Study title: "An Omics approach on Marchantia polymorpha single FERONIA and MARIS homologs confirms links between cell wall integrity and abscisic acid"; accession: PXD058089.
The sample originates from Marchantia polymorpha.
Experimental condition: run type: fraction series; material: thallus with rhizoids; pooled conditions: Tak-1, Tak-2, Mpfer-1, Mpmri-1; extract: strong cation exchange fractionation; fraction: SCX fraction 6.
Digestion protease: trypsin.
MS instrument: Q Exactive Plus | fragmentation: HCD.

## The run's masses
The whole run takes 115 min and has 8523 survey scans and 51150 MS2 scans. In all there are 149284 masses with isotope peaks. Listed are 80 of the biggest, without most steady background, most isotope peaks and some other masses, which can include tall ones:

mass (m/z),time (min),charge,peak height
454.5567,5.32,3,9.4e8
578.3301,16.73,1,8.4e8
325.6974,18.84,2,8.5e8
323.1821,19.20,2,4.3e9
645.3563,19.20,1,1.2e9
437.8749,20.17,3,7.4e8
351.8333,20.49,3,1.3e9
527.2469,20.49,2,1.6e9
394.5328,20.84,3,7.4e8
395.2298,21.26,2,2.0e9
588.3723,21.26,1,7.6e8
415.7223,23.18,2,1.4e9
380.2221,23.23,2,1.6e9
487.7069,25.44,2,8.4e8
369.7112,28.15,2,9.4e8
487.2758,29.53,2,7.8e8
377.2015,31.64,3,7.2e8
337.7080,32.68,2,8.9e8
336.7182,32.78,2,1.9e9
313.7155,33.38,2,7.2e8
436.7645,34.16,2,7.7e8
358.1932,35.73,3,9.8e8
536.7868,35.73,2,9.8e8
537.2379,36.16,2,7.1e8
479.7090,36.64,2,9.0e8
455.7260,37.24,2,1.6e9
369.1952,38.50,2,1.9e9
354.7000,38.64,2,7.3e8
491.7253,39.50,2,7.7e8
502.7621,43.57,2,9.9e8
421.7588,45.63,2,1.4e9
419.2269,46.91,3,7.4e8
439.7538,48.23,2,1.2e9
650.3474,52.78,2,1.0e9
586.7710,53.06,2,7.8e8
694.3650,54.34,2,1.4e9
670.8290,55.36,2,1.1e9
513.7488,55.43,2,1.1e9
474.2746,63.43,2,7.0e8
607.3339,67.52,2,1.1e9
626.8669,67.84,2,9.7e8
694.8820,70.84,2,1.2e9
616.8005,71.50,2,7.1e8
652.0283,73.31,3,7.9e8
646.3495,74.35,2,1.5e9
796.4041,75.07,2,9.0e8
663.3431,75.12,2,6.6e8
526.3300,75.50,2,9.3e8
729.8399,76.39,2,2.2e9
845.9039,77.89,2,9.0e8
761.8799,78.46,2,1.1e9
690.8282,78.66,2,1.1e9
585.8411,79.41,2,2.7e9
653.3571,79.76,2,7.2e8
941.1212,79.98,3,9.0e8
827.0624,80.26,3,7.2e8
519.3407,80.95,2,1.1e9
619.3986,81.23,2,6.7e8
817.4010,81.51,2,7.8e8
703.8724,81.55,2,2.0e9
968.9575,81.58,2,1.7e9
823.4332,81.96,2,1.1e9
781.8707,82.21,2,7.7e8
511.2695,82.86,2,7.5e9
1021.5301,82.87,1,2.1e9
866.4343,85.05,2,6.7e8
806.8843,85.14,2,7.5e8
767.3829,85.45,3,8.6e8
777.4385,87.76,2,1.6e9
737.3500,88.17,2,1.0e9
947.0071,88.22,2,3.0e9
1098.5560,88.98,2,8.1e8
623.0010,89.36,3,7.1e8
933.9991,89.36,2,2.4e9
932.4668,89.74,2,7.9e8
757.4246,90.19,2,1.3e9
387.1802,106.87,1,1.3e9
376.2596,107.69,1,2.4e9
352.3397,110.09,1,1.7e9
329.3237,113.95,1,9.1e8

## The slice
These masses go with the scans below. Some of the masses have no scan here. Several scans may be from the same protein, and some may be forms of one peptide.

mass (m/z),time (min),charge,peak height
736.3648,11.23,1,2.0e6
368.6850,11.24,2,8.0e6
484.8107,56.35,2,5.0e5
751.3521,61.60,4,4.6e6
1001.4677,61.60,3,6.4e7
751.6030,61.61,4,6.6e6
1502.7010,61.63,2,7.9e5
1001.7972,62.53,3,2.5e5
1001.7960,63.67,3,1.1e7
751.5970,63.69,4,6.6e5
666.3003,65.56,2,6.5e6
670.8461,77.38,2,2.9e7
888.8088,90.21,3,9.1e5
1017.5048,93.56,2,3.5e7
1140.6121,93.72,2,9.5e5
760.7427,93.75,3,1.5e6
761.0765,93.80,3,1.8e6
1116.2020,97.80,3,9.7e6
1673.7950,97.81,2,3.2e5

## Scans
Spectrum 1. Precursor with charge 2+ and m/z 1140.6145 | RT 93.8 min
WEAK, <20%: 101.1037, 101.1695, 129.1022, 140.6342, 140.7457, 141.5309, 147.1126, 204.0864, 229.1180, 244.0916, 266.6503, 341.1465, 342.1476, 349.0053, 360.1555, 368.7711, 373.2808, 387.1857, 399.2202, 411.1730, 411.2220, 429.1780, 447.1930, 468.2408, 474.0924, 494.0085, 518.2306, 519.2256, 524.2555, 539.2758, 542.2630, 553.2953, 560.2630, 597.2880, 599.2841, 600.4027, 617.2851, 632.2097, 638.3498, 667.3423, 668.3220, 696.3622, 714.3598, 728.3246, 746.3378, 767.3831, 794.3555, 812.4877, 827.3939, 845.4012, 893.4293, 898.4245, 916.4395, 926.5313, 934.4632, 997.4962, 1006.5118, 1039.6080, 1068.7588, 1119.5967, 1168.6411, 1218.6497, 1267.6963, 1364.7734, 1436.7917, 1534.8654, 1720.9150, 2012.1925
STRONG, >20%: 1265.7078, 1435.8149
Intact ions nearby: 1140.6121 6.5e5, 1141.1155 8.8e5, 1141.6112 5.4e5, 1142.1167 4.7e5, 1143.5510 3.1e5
Explained peaks:
1265.7078,y11
1435.8149,y13
1364.7734,y12
812.4877,y7
542.2630,b5-H2O
916.4395,b9
429.1780,b4-H2O
229.1180,b2
1720.9150,y16
898.4245,b9-H2O
728.3246,b7-H2O
600.4027,y5
827.3939,b8-H2O
926.5313,y8
746.3378,b7
845.4012,b8
1039.6080,y9
1534.8654,y14
553.2953,internal PDQVL
360.1555,b3
997.4962,b10-H2O
617.2851,b6
373.2808,y3
387.1857,internal SIGE
447.1930,b4
599.2841,b6-H2O
342.1476,b3-H2O
1168.6411,y10
399.2202,internal IGEV
244.0916,internal DQ
147.1126,y1
129.1022,y1-H2O
341.1465,internal PDQ
Rank 1: EVMSIGEVAVPELNPDQVLIK
Match probability: 0.99
From: Enoyl reductase (ER) domain-containing protein (AXG93_4620s1650, A0A176VX20)

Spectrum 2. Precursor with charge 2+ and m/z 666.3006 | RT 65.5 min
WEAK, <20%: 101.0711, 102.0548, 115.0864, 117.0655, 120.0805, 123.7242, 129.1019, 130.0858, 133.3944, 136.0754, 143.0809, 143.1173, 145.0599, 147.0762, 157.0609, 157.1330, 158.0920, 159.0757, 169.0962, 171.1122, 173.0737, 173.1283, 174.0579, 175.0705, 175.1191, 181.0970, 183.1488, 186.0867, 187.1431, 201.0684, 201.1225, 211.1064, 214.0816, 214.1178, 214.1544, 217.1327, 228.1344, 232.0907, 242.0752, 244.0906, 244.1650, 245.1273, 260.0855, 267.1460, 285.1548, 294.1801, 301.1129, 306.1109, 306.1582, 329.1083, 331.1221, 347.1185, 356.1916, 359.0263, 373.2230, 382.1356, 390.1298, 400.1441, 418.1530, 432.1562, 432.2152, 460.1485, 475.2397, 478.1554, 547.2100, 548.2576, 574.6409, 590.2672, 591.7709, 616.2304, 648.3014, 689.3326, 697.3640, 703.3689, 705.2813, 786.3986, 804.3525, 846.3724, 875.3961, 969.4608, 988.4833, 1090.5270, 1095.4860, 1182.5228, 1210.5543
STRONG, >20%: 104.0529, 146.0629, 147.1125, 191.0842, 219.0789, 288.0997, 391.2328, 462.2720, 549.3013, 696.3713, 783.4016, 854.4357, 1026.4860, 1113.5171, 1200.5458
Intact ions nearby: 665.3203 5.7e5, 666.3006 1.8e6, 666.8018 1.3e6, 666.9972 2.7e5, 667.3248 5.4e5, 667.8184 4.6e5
Explained peaks:
391.2328,y3
104.0529,imm. M
191.0842,a2
1113.5171,y11
783.4016,y7
1200.5458,y12
219.0789,b2
854.4357,y8
1026.4860,y10
696.3713,y6
549.3013,y5
288.0997,b3-H2O
147.1125,y1
462.2720,y4
129.1019,y1-H2O
969.4608,y9
260.0855,internal SGD
120.0805,imm. F
294.1801,y2
201.0684,b2-H2O
242.0752,internal SGD-H2O
130.0858,y1-NH3
175.0705,internal SS
245.1273,internal PF
347.1185,internal SSGD
169.0962,internal AP
217.1327,internal PF-CO
159.0757,internal AS
306.1109,b3
331.1221,internal SGDA
548.2576,y11-H2O++
145.0599,internal SG
147.0762,internal SS-CO
373.2230,y3-H2O
591.7709,y12-H2O++
460.1485,b5-H2O
232.0907,internal SSG
478.1554,b5
117.0655,internal SG-CO
214.0816,internal SSG-H2O
157.0609,internal SS-H2O
244.0906,internal GDA
Rank 1: MSSGDASFSAPFK
Match probability: 0.99
From: Protein arginine N-methyltransferase domain-containing protein (AXG93_3267s1060, A0A176WNB1)

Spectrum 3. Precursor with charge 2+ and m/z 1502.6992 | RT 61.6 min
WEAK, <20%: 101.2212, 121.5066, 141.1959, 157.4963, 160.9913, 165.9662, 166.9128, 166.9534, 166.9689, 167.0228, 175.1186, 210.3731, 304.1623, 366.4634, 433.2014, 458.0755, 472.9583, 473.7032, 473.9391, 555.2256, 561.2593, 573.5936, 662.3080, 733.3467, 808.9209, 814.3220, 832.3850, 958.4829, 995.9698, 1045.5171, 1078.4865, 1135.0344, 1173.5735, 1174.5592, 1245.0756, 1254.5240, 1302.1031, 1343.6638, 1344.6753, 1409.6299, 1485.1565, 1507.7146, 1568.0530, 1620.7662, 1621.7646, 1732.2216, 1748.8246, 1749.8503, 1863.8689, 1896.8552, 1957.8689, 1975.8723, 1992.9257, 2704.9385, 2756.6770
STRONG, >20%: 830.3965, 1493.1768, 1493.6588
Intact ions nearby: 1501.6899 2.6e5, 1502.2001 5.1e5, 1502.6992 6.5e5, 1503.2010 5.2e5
Explained peaks:
830.3965,y7
1493.6588,precursor-NH3++
1493.1768,precursor-H2O++
1045.5171,y9
1344.6753,y12
1245.0756,y21++
662.3080,y5
1409.6299,y24++
175.1186,y1
304.1623,y2
958.4829,y8
1749.8503,y15
1254.5240,b11
561.2593,y4
1302.1031,y22++
1621.7646,y14
1992.9257,y17
433.2014,y3
1975.8723,y17-NH3
1078.4865,y18++
1135.0344,y19++
1507.7146,y13
1174.5592,y10
733.3467,y6
555.2256,b6-NH3
Rank 1: NANTNGYLYQDQNYGLQ[+0.9840]SKPATQEER selected as M+1
Match probability: 0.85
From: Ricin B lectin domain-containing protein (AXG93_2646s1090, A0A176W4Q4)

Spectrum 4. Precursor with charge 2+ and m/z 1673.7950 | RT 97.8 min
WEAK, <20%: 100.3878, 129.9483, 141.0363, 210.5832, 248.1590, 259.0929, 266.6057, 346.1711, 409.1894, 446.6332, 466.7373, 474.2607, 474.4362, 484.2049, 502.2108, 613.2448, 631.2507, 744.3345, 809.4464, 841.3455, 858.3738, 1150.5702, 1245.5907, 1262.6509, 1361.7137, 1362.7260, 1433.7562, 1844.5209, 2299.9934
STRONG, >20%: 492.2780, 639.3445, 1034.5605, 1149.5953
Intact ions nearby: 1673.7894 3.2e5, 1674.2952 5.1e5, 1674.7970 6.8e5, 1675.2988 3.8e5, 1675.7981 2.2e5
Explained peaks:
1034.5605,y9
492.2780,y4
1149.5953,y10
639.3445,y5
858.3738,b8
744.3345,b7
809.4464,y7
841.3455,b8-NH3
631.2507,b6
502.2108,b5
248.1590,y2
484.2049,b5-H2O
474.2607,y4-H2O
613.2448,b6-H2O
259.0929,internal EE
346.1711,internal PFT
Rank 1: GSDLEELNPYFETGSM[+15.9949]QAVLDPQGLFPFTK
Match probability: 0.90
From: Enoyl reductase (ER) domain-containing protein (AXG93_4620s1650, A0A176VX20)

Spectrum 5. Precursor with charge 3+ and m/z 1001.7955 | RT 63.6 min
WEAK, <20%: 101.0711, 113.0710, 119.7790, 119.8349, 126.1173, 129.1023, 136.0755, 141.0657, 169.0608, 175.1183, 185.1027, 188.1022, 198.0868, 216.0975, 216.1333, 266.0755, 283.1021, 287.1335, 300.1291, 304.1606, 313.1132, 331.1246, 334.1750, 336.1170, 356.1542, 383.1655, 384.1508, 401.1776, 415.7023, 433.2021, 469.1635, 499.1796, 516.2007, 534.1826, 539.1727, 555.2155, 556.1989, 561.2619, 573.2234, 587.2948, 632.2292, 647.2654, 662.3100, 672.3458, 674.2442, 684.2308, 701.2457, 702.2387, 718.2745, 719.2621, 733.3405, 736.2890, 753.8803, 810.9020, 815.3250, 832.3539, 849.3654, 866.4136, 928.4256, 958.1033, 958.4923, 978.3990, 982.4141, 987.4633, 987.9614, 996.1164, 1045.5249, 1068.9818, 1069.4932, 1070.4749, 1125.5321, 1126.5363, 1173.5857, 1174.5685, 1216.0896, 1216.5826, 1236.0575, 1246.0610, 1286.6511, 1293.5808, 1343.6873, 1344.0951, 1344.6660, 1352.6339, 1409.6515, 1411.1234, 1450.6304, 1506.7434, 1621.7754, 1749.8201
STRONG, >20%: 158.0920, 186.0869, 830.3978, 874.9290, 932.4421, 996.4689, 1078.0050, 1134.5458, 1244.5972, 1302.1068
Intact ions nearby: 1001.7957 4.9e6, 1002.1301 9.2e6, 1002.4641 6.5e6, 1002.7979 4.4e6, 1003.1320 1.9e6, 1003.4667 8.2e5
Explained peaks:
830.3978,y7
1078.0050,y18++
1134.5458,y19++
186.0869,b2
158.0920,a2
1244.5972,y21++
996.4689,y17++
932.4421,y16++
1302.1068,y22++
874.9290,y15++
1045.5249,y9
1352.6339,y23++
987.9614,y17-NH3++
300.1291,b3
1216.5826,y20++ isotope
216.0975,internal NT
1343.6873,y12
175.1183,y1
1173.5857,y10
401.1776,b4
304.1606,y2
719.2621,b7-NH3
672.3458,y12++
958.4923,y8
810.9020,y14++
1409.6515,y24++
136.0755,imm. Y
1216.0896,y20++
866.4136,y15-NH3++
753.8803,y13++
662.3100,y5
283.1021,b3-NH3
1069.4932,y18-NH3++
169.0608,b2-NH3
832.3539,b8-NH3
736.2890,b7
561.2619,y4
499.1796,b5-NH3
331.1246,internal NTN[+0.9840]
1506.7434,y13
718.2745,b7-H2O
555.2155,b6-H2O
556.1989,b6-NH3
1293.5808,y22-NH3++
384.1508,b4-NH3
336.1170,internal N[+0.9840]GY
996.1164,precursor-NH3+++
516.2007,b5
1344.0951,y23-NH3++
433.2021,y3
1286.6511,y11
415.7023,y7++
188.1022,internal NT-CO
849.3654,b8
216.1333,internal SK
987.4633,y17-H2O++
287.1335,y2-NH3
334.1750,internal GYL
313.1132,internal NTN[+0.9840]-H2O
383.1655,b4-H2O
198.0868,internal NT-H2O
587.2948,y10++
733.3405,y6
573.2234,b6
1125.5321,y19-H2O++
101.0711,imm. Q
1236.0575,y21-NH3++
Rank 1: NANTN[+0.9840]GYLYQDQNYGLQSKPATQEER
Match probability: 0.99
From: Ricin B lectin domain-containing protein (AXG93_2646s1090, A0A176W4Q4)

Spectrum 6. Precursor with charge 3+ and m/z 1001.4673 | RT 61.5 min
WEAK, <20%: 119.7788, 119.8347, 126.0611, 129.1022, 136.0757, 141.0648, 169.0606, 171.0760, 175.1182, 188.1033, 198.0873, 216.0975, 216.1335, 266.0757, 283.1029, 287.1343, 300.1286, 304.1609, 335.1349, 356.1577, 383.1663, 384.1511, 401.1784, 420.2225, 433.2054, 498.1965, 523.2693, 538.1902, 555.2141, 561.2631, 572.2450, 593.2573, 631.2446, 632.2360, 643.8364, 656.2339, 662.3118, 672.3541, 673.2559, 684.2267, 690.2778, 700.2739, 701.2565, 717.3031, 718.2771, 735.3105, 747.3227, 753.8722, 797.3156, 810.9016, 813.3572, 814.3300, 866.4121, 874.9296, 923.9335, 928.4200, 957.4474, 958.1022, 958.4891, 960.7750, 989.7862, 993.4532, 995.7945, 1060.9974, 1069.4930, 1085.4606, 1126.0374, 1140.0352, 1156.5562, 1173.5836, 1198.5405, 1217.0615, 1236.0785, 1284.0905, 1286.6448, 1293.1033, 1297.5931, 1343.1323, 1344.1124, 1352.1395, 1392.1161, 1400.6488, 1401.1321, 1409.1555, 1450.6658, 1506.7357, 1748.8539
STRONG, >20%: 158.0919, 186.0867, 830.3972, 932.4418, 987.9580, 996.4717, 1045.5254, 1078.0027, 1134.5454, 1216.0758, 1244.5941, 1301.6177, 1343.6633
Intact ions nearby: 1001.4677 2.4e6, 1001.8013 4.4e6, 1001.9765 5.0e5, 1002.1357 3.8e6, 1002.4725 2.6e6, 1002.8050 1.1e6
Relative to scan 5, the neutral mass is about 0.98 Da lighter. The peaks in common include that scan's y14++, y15++, y16++, y17++, y18++, y19++, y20++ and y21++. Shifted by that mass, divided by the ion's charge: that scan's b6 to 572.2450, b7 to 735.3105, y22++ to 1301.6177, y23++ to 1352.1395, y24++ to 1409.1555.
Explained peaks:
830.3972,y7
1078.0027,y18++
1134.5454,y19++
186.0867,b2
1244.5941,y21++
996.4717,y17++
158.0919,a2
932.4418,y16++
1301.6177,y22++
1216.0758,y20++
1045.5254,y9
987.9580,y17-NH3++
1352.1395,y23++
555.2141,b6-NH3
216.0975,internal NT
874.9296,y15++
401.1784,b4
300.1286,b3
304.1609,y2
810.9016,y14++
958.4891,y8
175.1182,y1
718.2771,b7-NH3
1173.5836,y10
866.4121,y15-NH3++
1409.1555,y24++
753.8722,y13++
672.3541,y12++
1293.1033,y22-NH3++
995.7945,precursor-NH3+++
1126.0374,y19-NH3++
283.1029,b3-NH3
1069.4930,y18-NH3++
1400.6488,y24-NH3++
383.1663,b4-H2O
136.0757,imm. Y
335.1349,internal NGY
188.1033,internal NT-CO
662.3118,y5
1506.7357,y13
717.3031,b7-H2O
384.1511,b4-NH3
433.2054,y3
1236.0785,y21-NH3++
735.3105,b7
561.2631,y4
1748.8539,y15
198.0873,internal NT-H2O
169.0606,b2-NH3
1343.1323,y23-H2O++
498.1965,b5-NH3
993.4532,b9-H2O
572.2450,b6
923.9335,y16-NH3++
643.8364,y11++
287.1343,y2-NH3
523.2693,y9++
216.1335,internal SK
1156.5562,y10-NH3
Rank 1: NANTNGYLYQDQNYGLQSKPATQEER
Match probability: 0.99
From: Ricin B lectin domain-containing protein (AXG93_2646s1090, A0A176W4Q4)

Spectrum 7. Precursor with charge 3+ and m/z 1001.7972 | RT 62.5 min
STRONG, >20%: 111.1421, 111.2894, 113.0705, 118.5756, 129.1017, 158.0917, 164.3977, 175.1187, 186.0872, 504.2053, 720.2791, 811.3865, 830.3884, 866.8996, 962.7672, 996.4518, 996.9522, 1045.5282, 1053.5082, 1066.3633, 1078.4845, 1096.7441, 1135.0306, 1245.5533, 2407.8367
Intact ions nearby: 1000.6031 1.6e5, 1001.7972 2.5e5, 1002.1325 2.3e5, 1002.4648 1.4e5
Same precursor as scan 5. A modification may sit on another residue here, which would move the fragments between the two sites. Recurring here: that scan's b2, y1, y7 and y9.
Explained peaks:
830.3884,y7
1135.0306,y19++
1078.4845,y18++
996.9522,y17++
811.3865,y14++
1045.5282,y9
186.0872,b2
866.8996,y15-NH3++
175.1187,y1
158.0917,a2
Rank 1: NANTNGYLYQDQN[+0.9840]YGLQSKPATQEER
Match probability: 0.55
Other possibilities: NANTNGYLYQDQNYGLQ[+0.9840]SKPATQEER (prob. 0.20); NANTNGYLYQ[+0.9840]DQNYGLQSKPATQEER (prob. 0.05); NANTNGYLYQDQ[+0.9840]NYGLQSKPATQEER (prob. 0.05)
From: Ricin B lectin domain-containing protein (AXG93_2646s1090, A0A176W4Q4)

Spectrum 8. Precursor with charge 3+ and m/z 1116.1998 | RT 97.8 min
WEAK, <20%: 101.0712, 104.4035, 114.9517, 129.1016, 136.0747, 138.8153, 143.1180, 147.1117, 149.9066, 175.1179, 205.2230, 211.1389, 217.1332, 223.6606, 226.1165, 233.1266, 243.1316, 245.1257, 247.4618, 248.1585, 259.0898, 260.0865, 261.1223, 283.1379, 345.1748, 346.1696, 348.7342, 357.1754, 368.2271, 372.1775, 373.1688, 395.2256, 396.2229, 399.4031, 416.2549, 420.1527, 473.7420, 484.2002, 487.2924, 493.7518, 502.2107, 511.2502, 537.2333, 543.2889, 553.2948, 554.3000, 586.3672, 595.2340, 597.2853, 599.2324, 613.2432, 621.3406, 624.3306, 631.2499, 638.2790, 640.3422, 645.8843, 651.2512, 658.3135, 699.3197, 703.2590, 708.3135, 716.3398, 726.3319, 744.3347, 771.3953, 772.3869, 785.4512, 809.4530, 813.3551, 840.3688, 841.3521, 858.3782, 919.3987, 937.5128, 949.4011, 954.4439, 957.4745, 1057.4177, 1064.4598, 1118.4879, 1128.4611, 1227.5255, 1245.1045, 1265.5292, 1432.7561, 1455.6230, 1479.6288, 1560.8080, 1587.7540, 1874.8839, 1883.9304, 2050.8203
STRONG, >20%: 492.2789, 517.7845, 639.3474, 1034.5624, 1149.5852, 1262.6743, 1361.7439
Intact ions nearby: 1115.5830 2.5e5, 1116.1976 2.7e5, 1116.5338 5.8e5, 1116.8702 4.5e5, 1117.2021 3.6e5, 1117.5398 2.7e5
The same neutral mass as scan 4, at another charge and at about the same time. Recurring here: scan 4's b7, b8, y2, y4, y5, y7, y9 and y10.
Explained peaks:
1034.5624,y9
492.2789,y4
1149.5852,y10
1262.6743,y11
639.3474,y5
517.7845,y9++
1361.7439,y12
744.3347,b7
858.3782,b8
809.4530,y7
841.3521,b8-NH3
1432.7561,y13
248.1585,y2
631.2499,b6
640.3422,internal PQGLFP
484.2002,b5-H2O
283.1379,internal PQG
502.2107,b5
373.1688,b4
226.1165,internal PQ
613.2432,b6-H2O
840.3688,b8-H2O
543.2889,internal PQGLF
260.0865,b3
243.1316,internal LE
147.1117,y1
726.3319,b7-H2O
537.2333,internal PYFE
396.2229,y7-H2O++
395.2256,y3
1245.1045,y22++
261.1223,internal PY
1118.4879,b10
716.3398,a7
420.1527,internal GSM[+15.9949]Q
101.0712,imm. Q
245.1257,internal FP
621.3406,y5-H2O
345.1748,a4
638.2790,internal PYFET
136.0747,imm. Y
129.1016,y1-H2O
233.1266,internal PY-CO
937.5128,y8
357.1754,internal ELN
259.0898,internal EE
217.1332,internal FP-CO
Rank 1: GSDLEELNPYFETGSM[+15.9949]QAVLDPQGLFPFTK
Match probability: 0.99
From: Enoyl reductase (ER) domain-containing protein (AXG93_4620s1650, A0A176VX20)

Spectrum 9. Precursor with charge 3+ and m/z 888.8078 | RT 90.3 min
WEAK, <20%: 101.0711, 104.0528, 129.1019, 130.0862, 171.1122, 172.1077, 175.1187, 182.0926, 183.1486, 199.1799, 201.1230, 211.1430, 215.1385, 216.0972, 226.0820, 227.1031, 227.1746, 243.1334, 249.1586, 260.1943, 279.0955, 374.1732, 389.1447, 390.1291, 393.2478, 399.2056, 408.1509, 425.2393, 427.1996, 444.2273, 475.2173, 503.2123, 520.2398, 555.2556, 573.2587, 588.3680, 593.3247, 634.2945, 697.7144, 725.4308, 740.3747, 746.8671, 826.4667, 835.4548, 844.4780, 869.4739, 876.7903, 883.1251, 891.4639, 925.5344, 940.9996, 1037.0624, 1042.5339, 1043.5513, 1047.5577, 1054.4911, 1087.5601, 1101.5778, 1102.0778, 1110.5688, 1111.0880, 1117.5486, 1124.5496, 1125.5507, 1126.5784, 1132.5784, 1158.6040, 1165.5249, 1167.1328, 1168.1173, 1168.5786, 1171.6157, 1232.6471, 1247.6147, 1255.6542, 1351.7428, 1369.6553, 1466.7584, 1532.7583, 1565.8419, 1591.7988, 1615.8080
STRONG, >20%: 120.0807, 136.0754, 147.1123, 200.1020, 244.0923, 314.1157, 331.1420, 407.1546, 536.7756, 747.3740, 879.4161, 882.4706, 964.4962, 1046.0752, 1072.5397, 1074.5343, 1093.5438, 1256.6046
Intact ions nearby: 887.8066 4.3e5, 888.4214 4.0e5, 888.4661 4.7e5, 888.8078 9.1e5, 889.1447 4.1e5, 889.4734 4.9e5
Explained peaks:
1046.0752,y19++
331.1420,b3
200.1020,b2
147.1123,y1
882.4706,b8
314.1157,b3-NH3
172.1077,a2
427.1996,b4-NH3
925.5344,y8
826.4667,y7
555.2556,b5-H2O
104.0528,imm. M
1102.0778,y20-NH3++
940.9996,y17++
1466.7584,y13
129.1019,y1-H2O
1110.5688,y20++
891.4639,y16++
588.3680,y5
1037.0624,y19-H2O++
182.0926,b2-H2O
1232.6471,y22++
1158.6040,y21-NH3++
101.0711,a1
374.1732,internal MLE
725.4308,y6
573.2587,b5
444.2273,b4
1101.5778,y20-H2O++
1167.1328,y21++
425.2393,internal PLVD
1565.8419,y14
1351.7428,y12
260.1943,y2
130.0862,y1-NH3
Rank 1: QAMLEPLVDTVDANQIVTHSQLLK selected as M+1
Match probability: 0.99
From: Protein arginine N-methyltransferase domain-containing protein (AXG93_3267s1060, A0A176WNB1)

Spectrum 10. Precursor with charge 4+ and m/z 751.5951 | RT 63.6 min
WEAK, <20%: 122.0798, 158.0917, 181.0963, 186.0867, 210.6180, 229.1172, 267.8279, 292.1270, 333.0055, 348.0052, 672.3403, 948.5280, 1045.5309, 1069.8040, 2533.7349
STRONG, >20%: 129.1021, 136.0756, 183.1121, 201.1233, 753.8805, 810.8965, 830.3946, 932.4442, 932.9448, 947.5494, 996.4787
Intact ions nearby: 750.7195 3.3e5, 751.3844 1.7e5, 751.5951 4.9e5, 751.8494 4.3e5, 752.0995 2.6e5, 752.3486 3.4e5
Same neutral mass as scan 5, at another charge and at about the same time. Shared peaks include that scan's b2, y7, y9, y12++, y13++, y14++, y16++ and y17++.
Explained peaks:
136.0756,imm. Y
830.3946,y7
932.9448,y16++ isotope
810.8965,y14++
996.4787,y17++
932.4442,y16++
753.8805,y13++
186.0867,b2
672.3403,y12++
1045.5309,y9
292.1270,internal YQ
158.0917,a2
Rank 1: NANTN[+0.9840]GYLYQDQNYGLQSKPATQEER
Match probability: 0.70
Other possibilities: NAN[+0.9840]TNGYLYQDQNYGLQSKPATQEER (prob. 0.15)
From: Ricin B lectin domain-containing protein (AXG93_2646s1090, A0A176W4Q4)

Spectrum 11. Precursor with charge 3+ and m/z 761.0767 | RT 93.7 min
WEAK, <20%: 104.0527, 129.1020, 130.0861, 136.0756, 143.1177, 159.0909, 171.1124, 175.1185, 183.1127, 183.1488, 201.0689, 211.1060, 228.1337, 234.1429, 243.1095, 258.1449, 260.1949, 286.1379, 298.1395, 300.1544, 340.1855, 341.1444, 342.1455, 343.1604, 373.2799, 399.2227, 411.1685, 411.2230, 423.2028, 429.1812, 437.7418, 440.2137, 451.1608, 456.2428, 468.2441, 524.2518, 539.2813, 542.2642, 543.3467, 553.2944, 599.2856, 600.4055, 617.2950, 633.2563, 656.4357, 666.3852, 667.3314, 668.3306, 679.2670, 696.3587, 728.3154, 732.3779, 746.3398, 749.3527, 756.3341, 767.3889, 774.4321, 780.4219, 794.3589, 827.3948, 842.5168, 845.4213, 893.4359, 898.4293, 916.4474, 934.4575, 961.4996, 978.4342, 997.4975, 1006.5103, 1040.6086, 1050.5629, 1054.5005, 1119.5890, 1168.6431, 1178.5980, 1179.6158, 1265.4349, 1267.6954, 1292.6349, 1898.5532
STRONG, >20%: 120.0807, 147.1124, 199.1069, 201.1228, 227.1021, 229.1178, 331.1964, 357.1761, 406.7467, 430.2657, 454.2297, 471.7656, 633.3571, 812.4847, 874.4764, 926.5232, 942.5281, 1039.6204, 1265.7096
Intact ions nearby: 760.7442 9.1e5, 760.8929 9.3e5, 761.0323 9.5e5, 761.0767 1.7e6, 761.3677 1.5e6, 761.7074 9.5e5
Explained peaks:
1265.7096,y11
812.4847,y7
633.3571,y11++
201.1228,a2
227.1021,internal PE
229.1178,b2
147.1124,y1
926.5232,y8
454.2297,internal PELN
357.1761,internal ELN
199.1069,internal PE-CO
1039.6204,y9
406.7467,y7++
916.4474,b9
542.2642,b5-H2O
340.1855,internal PEL
429.1812,b4-H2O
553.2944,internal PDQVL
104.0527,imm. M
746.3398,b7
286.1379,internal GEV
228.1337,internal LN
898.4293,b9-H2O
129.1020,y1-H2O
171.1124,internal IG
599.2856,b6-H2O
440.2137,internal LNPD
827.3948,b8-H2O
456.2428,internal DQVL
130.0861,y1-NH3
600.4055,y5
260.1949,y2
211.1060,b2-H2O
1168.6431,y10
343.1604,internal DQV
373.2799,y3
997.4975,b10-H2O
342.1455,b3-H2O
341.1444,internal PDQ
617.2950,b6
666.3852,internal PDQVLI
143.1177,internal IG-CO
399.2227,internal IGEV
258.1449,internal SIG
300.1544,internal IGE
Rank 1: EVMSIGEVAVPELNPDQVLIK selected as M+1
Match probability: 0.99
From: Enoyl reductase (ER) domain-containing protein (AXG93_4620s1650, A0A176VX20)

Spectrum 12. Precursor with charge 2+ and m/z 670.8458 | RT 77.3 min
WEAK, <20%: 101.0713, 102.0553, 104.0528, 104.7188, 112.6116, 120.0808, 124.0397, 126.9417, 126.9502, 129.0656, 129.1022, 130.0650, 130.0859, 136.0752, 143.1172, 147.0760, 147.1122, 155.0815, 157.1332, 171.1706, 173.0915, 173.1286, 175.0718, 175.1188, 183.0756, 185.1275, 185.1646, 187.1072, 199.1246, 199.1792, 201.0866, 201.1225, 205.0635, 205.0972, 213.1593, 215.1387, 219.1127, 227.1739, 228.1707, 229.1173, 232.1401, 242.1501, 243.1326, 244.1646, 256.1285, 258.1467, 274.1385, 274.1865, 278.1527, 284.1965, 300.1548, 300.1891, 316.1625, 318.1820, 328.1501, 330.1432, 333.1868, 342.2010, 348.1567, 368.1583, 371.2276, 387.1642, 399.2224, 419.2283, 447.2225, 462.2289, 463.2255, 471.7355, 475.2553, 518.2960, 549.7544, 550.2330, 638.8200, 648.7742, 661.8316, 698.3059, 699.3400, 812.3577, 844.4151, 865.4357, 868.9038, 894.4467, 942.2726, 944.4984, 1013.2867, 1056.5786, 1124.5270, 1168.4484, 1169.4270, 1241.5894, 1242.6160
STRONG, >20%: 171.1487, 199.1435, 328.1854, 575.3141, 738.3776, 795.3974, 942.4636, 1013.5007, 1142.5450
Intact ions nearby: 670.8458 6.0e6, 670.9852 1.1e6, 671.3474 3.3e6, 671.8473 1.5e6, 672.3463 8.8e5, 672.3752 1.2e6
Explained peaks:
171.1487,a2
795.3974,y7
1142.5450,y10
199.1435,b2
942.4636,y8
1013.5007,y9
328.1854,b3
575.3141,y5
738.3776,y6
120.0808,imm. F
399.2224,b4
462.2289,y4
229.1173,internal VE
333.1868,y3
300.1548,internal VEA
201.0866,internal EA
1124.5270,y10-H2O
136.0752,imm. Y
173.0915,internal EA-CO
175.1188,y1
201.1225,internal VE-CO
447.2225,internal VEAF
232.1401,y2
330.1432,internal EAF-H2O
102.0553,imm. E
471.7355,y8++
348.1567,internal EAF
368.1583,internal FGY
300.1891,a3
219.1127,internal AF
243.1326,internal LE
215.1387,internal LE-CO
205.0972,internal FG
183.0756,internal EA-H2O
463.2255,y8-NH3++
371.2276,a4
316.1625,y3-NH3
Rank 1: VVEAFGYLETGR
Match probability: 0.99
From: Enoyl reductase (ER) domain-containing protein (AXG93_4620s1650, A0A176VX20)

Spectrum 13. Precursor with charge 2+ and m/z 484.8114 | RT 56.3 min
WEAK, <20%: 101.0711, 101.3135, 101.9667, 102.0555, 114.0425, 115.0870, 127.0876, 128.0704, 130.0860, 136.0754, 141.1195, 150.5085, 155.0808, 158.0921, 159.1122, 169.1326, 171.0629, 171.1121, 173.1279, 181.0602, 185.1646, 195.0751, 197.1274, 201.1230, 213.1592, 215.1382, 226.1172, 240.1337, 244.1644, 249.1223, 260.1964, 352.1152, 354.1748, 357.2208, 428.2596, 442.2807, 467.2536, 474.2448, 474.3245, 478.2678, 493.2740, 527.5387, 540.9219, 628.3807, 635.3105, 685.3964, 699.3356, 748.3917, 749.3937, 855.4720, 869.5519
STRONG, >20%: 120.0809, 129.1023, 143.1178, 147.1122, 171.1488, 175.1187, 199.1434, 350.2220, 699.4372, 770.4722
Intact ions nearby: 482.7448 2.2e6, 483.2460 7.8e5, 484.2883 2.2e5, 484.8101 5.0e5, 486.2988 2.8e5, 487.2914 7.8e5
Explained peaks:
171.1488,a2
770.4722,y7
199.1434,b2
699.4372,y6
129.1023,y1-H2O
350.2220,y6++
147.1122,y1
143.1178,internal VA-CO
130.0860,y1-NH3
197.1274,internal TI-H2O
171.1121,internal VA
101.0711,imm. Q
478.2678,b5-NH3
260.1964,y2
474.3245,y4
226.1172,internal PQ
215.1382,internal TI
Rank 1: VVAPQTILK
Match probability: 0.99
From: Fe2OG dioxygenase domain-containing protein (AXG93_3893s1320, A0A176WCB5)

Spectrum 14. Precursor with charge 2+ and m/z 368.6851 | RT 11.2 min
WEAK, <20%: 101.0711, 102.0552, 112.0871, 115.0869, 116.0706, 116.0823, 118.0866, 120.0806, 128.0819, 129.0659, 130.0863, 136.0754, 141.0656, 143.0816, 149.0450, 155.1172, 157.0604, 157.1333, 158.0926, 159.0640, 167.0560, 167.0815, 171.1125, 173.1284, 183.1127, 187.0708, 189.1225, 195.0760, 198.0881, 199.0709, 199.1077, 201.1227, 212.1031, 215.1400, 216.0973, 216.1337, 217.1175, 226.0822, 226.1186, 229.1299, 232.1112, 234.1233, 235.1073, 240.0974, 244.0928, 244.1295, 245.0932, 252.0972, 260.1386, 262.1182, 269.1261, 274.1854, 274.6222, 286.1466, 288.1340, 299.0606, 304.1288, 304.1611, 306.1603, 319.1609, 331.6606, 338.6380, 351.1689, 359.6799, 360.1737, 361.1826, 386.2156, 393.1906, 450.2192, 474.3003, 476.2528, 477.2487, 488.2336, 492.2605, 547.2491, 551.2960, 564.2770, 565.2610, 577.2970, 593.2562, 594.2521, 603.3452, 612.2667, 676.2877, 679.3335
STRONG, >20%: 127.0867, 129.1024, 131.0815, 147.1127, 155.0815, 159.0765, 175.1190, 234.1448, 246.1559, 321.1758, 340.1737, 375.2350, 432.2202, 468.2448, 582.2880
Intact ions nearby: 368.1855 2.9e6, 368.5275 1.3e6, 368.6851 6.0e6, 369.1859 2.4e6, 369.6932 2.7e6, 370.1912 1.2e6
Explained peaks:
127.0867,a2
582.2880,y5
129.1024,y1-H2O
340.1737,y6++
155.0815,b2
321.1758,y3
468.2448,y4
147.1127,y1
234.1448,y2
331.6606,y6-NH3++
565.2610,y5-NH3
130.0863,y1-NH3
360.1737,precursor-NH3++
120.0806,imm. F
216.1337,y2-H2O
252.0972,b3-NH3
269.1261,b3
359.6799,precursor-H2O++
564.2770,y5-H2O
217.1175,y2-NH3
679.3335,y6
Rank 1: GPNFSSK
Match probability: 0.99
From: Protein arginine N-methyltransferase domain-containing protein (AXG93_3267s1060, A0A176WNB1)

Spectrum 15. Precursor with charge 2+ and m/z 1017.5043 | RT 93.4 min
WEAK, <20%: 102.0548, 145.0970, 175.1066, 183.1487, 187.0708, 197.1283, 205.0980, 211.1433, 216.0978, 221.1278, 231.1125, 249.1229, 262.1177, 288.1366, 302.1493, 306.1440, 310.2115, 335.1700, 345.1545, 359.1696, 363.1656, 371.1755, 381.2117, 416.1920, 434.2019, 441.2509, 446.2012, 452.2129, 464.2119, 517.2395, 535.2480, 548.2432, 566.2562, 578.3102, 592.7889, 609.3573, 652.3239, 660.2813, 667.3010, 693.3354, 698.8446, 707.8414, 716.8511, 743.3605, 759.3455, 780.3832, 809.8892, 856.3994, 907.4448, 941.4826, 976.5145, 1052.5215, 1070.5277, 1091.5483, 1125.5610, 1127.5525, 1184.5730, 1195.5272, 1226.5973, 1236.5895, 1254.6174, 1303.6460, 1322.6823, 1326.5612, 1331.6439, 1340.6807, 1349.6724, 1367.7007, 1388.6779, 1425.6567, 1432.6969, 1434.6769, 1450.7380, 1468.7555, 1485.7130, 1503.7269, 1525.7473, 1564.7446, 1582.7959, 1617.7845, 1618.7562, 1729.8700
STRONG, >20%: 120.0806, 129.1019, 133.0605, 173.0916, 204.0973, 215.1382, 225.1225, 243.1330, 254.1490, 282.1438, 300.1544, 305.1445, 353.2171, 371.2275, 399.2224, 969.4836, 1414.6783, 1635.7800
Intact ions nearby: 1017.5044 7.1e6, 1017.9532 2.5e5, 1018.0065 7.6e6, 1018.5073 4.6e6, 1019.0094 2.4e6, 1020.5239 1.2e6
Explained peaks: -
Rank 1: unassigned

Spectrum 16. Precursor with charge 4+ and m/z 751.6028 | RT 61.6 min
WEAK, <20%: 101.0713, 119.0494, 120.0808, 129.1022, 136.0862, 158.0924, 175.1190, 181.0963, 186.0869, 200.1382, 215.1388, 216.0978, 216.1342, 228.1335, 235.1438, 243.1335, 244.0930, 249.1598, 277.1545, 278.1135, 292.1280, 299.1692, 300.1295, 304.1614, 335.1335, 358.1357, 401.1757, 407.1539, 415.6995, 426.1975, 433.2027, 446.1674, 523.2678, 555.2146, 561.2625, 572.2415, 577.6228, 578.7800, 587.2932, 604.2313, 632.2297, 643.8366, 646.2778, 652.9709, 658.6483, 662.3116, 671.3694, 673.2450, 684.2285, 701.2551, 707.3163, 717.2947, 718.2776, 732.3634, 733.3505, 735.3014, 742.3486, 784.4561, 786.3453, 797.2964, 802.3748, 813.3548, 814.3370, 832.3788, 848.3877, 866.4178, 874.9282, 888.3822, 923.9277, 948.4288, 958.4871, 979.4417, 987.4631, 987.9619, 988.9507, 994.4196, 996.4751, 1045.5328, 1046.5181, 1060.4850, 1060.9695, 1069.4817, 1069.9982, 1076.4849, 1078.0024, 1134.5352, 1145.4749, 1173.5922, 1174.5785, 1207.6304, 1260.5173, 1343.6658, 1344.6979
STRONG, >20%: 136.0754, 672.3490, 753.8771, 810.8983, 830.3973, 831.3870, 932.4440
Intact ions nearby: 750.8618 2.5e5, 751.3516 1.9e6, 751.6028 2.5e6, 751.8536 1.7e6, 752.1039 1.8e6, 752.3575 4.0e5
Explained peaks:
136.0754,imm. Y
830.3973,y7
932.4440,y16++
672.3490,y12++
753.8771,y13++
810.8983,y14++
874.9282,y15++
987.9619,y17-NH3++
996.4751,y17++
866.4178,y15-NH3++
1078.0024,y18++
158.0924,a2
718.2776,b7-NH3
292.1280,internal YQ
101.0713,imm. Q
186.0869,b2
1045.5328,y9
848.3877,b8
244.0930,internal QD
175.1190,y1
304.1614,y2
923.9277,y16-NH3++
1173.5922,y10
735.3014,b7
249.1598,internal YL-CO
216.0978,internal NT
717.2947,b7-H2O
572.2415,b6
415.6995,y7++
335.1335,internal NGY
587.2932,y10++
987.4631,y17-H2O++
802.3748,y14-NH3++
958.4871,y8
216.1342,internal SK
561.2625,y4
555.2146,b6-NH3
643.8366,y11++
401.1757,b4
407.1539,internal YQD
578.7800,y10-NH3++
433.2027,y3
1134.5352,y19++
277.1545,internal YL
662.3116,y5
1069.4817,y18-NH3++
278.1135,internal NY
358.1357,internal DQN
300.1295,b3
299.1692,internal GLQ
733.3505,y6
994.4196,b9-NH3
523.2678,y9++
Rank 1: NANTNGYLYQDQNYGLQSKPATQEER selected as M+1
Match probability: 0.99
From: Ricin B lectin domain-containing protein (AXG93_2646s1090, A0A176W4Q4)

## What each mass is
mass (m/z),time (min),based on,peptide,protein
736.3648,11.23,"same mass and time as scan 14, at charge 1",GPNFSSK,Protein arginine N-methyltransferase domain-containing protein (A0A176WNB1)
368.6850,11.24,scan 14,GPNFSSK,Protein arginine N-methyltransferase domain-containing protein (A0A176WNB1)
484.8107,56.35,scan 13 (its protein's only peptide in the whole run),VVAPQTILK,Fe2OG dioxygenase domain-containing protein (A0A176WCB5) (rests on one peptide)
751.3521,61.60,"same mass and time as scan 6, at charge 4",NANTNGYLYQDQNYGLQSKPATQEER,Ricin B lectin domain-containing protein (A0A176W4Q4)
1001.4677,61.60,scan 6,NANTNGYLYQDQNYGLQSKPATQEER,Ricin B lectin domain-containing protein (A0A176W4Q4)
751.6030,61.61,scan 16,NANTNGYLYQDQNYGLQSKPATQEER selected as M+1,Ricin B lectin domain-containing protein (A0A176W4Q4)
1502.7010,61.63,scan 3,NANTNGYLYQDQNYGLQ[+0.9840]SKPATQEER selected as M+1,Ricin B lectin domain-containing protein (A0A176W4Q4)
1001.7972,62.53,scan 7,NANTNGYLYQDQN[+0.9840]YGLQSKPATQEER (site uncertain),Ricin B lectin domain-containing protein (A0A176W4Q4)
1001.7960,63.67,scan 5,NANTN[+0.9840]GYLYQDQNYGLQSKPATQEER,Ricin B lectin domain-containing protein (A0A176W4Q4)
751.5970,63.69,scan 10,NANTN[+0.9840]GYLYQDQNYGLQSKPATQEER (uncertain),Ricin B lectin domain-containing protein (A0A176W4Q4)
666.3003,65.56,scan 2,MSSGDASFSAPFK,Protein arginine N-methyltransferase domain-containing protein (A0A176WNB1)
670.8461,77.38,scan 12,VVEAFGYLETGR,Enoyl reductase (ER) domain-containing protein (A0A176VX20)
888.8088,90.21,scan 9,QAMLEPLVDTVDANQIVTHSQLLK selected as M+1,Protein arginine N-methyltransferase domain-containing protein (A0A176WNB1)
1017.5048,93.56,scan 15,not assigned,-
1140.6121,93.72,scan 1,EVMSIGEVAVPELNPDQVLIK,Enoyl reductase (ER) domain-containing protein (A0A176VX20)
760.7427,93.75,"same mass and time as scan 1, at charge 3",EVMSIGEVAVPELNPDQVLIK,Enoyl reductase (ER) domain-containing protein (A0A176VX20)
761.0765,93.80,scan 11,EVMSIGEVAVPELNPDQVLIK selected as M+1,Enoyl reductase (ER) domain-containing protein (A0A176VX20)
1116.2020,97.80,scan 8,GSDLEELNPYFETGSM[+15.9949]QAVLDPQGLFPFTK,Enoyl reductase (ER) domain-containing protein (A0A176VX20)
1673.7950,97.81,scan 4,GSDLEELNPYFETGSM[+15.9949]QAVLDPQGLFPFTK,Enoyl reductase (ER) domain-containing protein (A0A176VX20)

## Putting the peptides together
- Scans 1, 4, 8, 11 and 12: 3 peptides of Enoyl reductase (ER) domain-containing protein (AXG93_4620s1650, A0A176VX20). These scans cover residues 107-127 and 349-390 of its 401 residues.
- Scans 2, 9 and 14: 3 peptides of Protein arginine N-methyltransferase domain-containing protein (AXG93_3267s1060, A0A176WNB1). These scans cover residues 41-47, 269-292 and 299-311 of its 410 residues.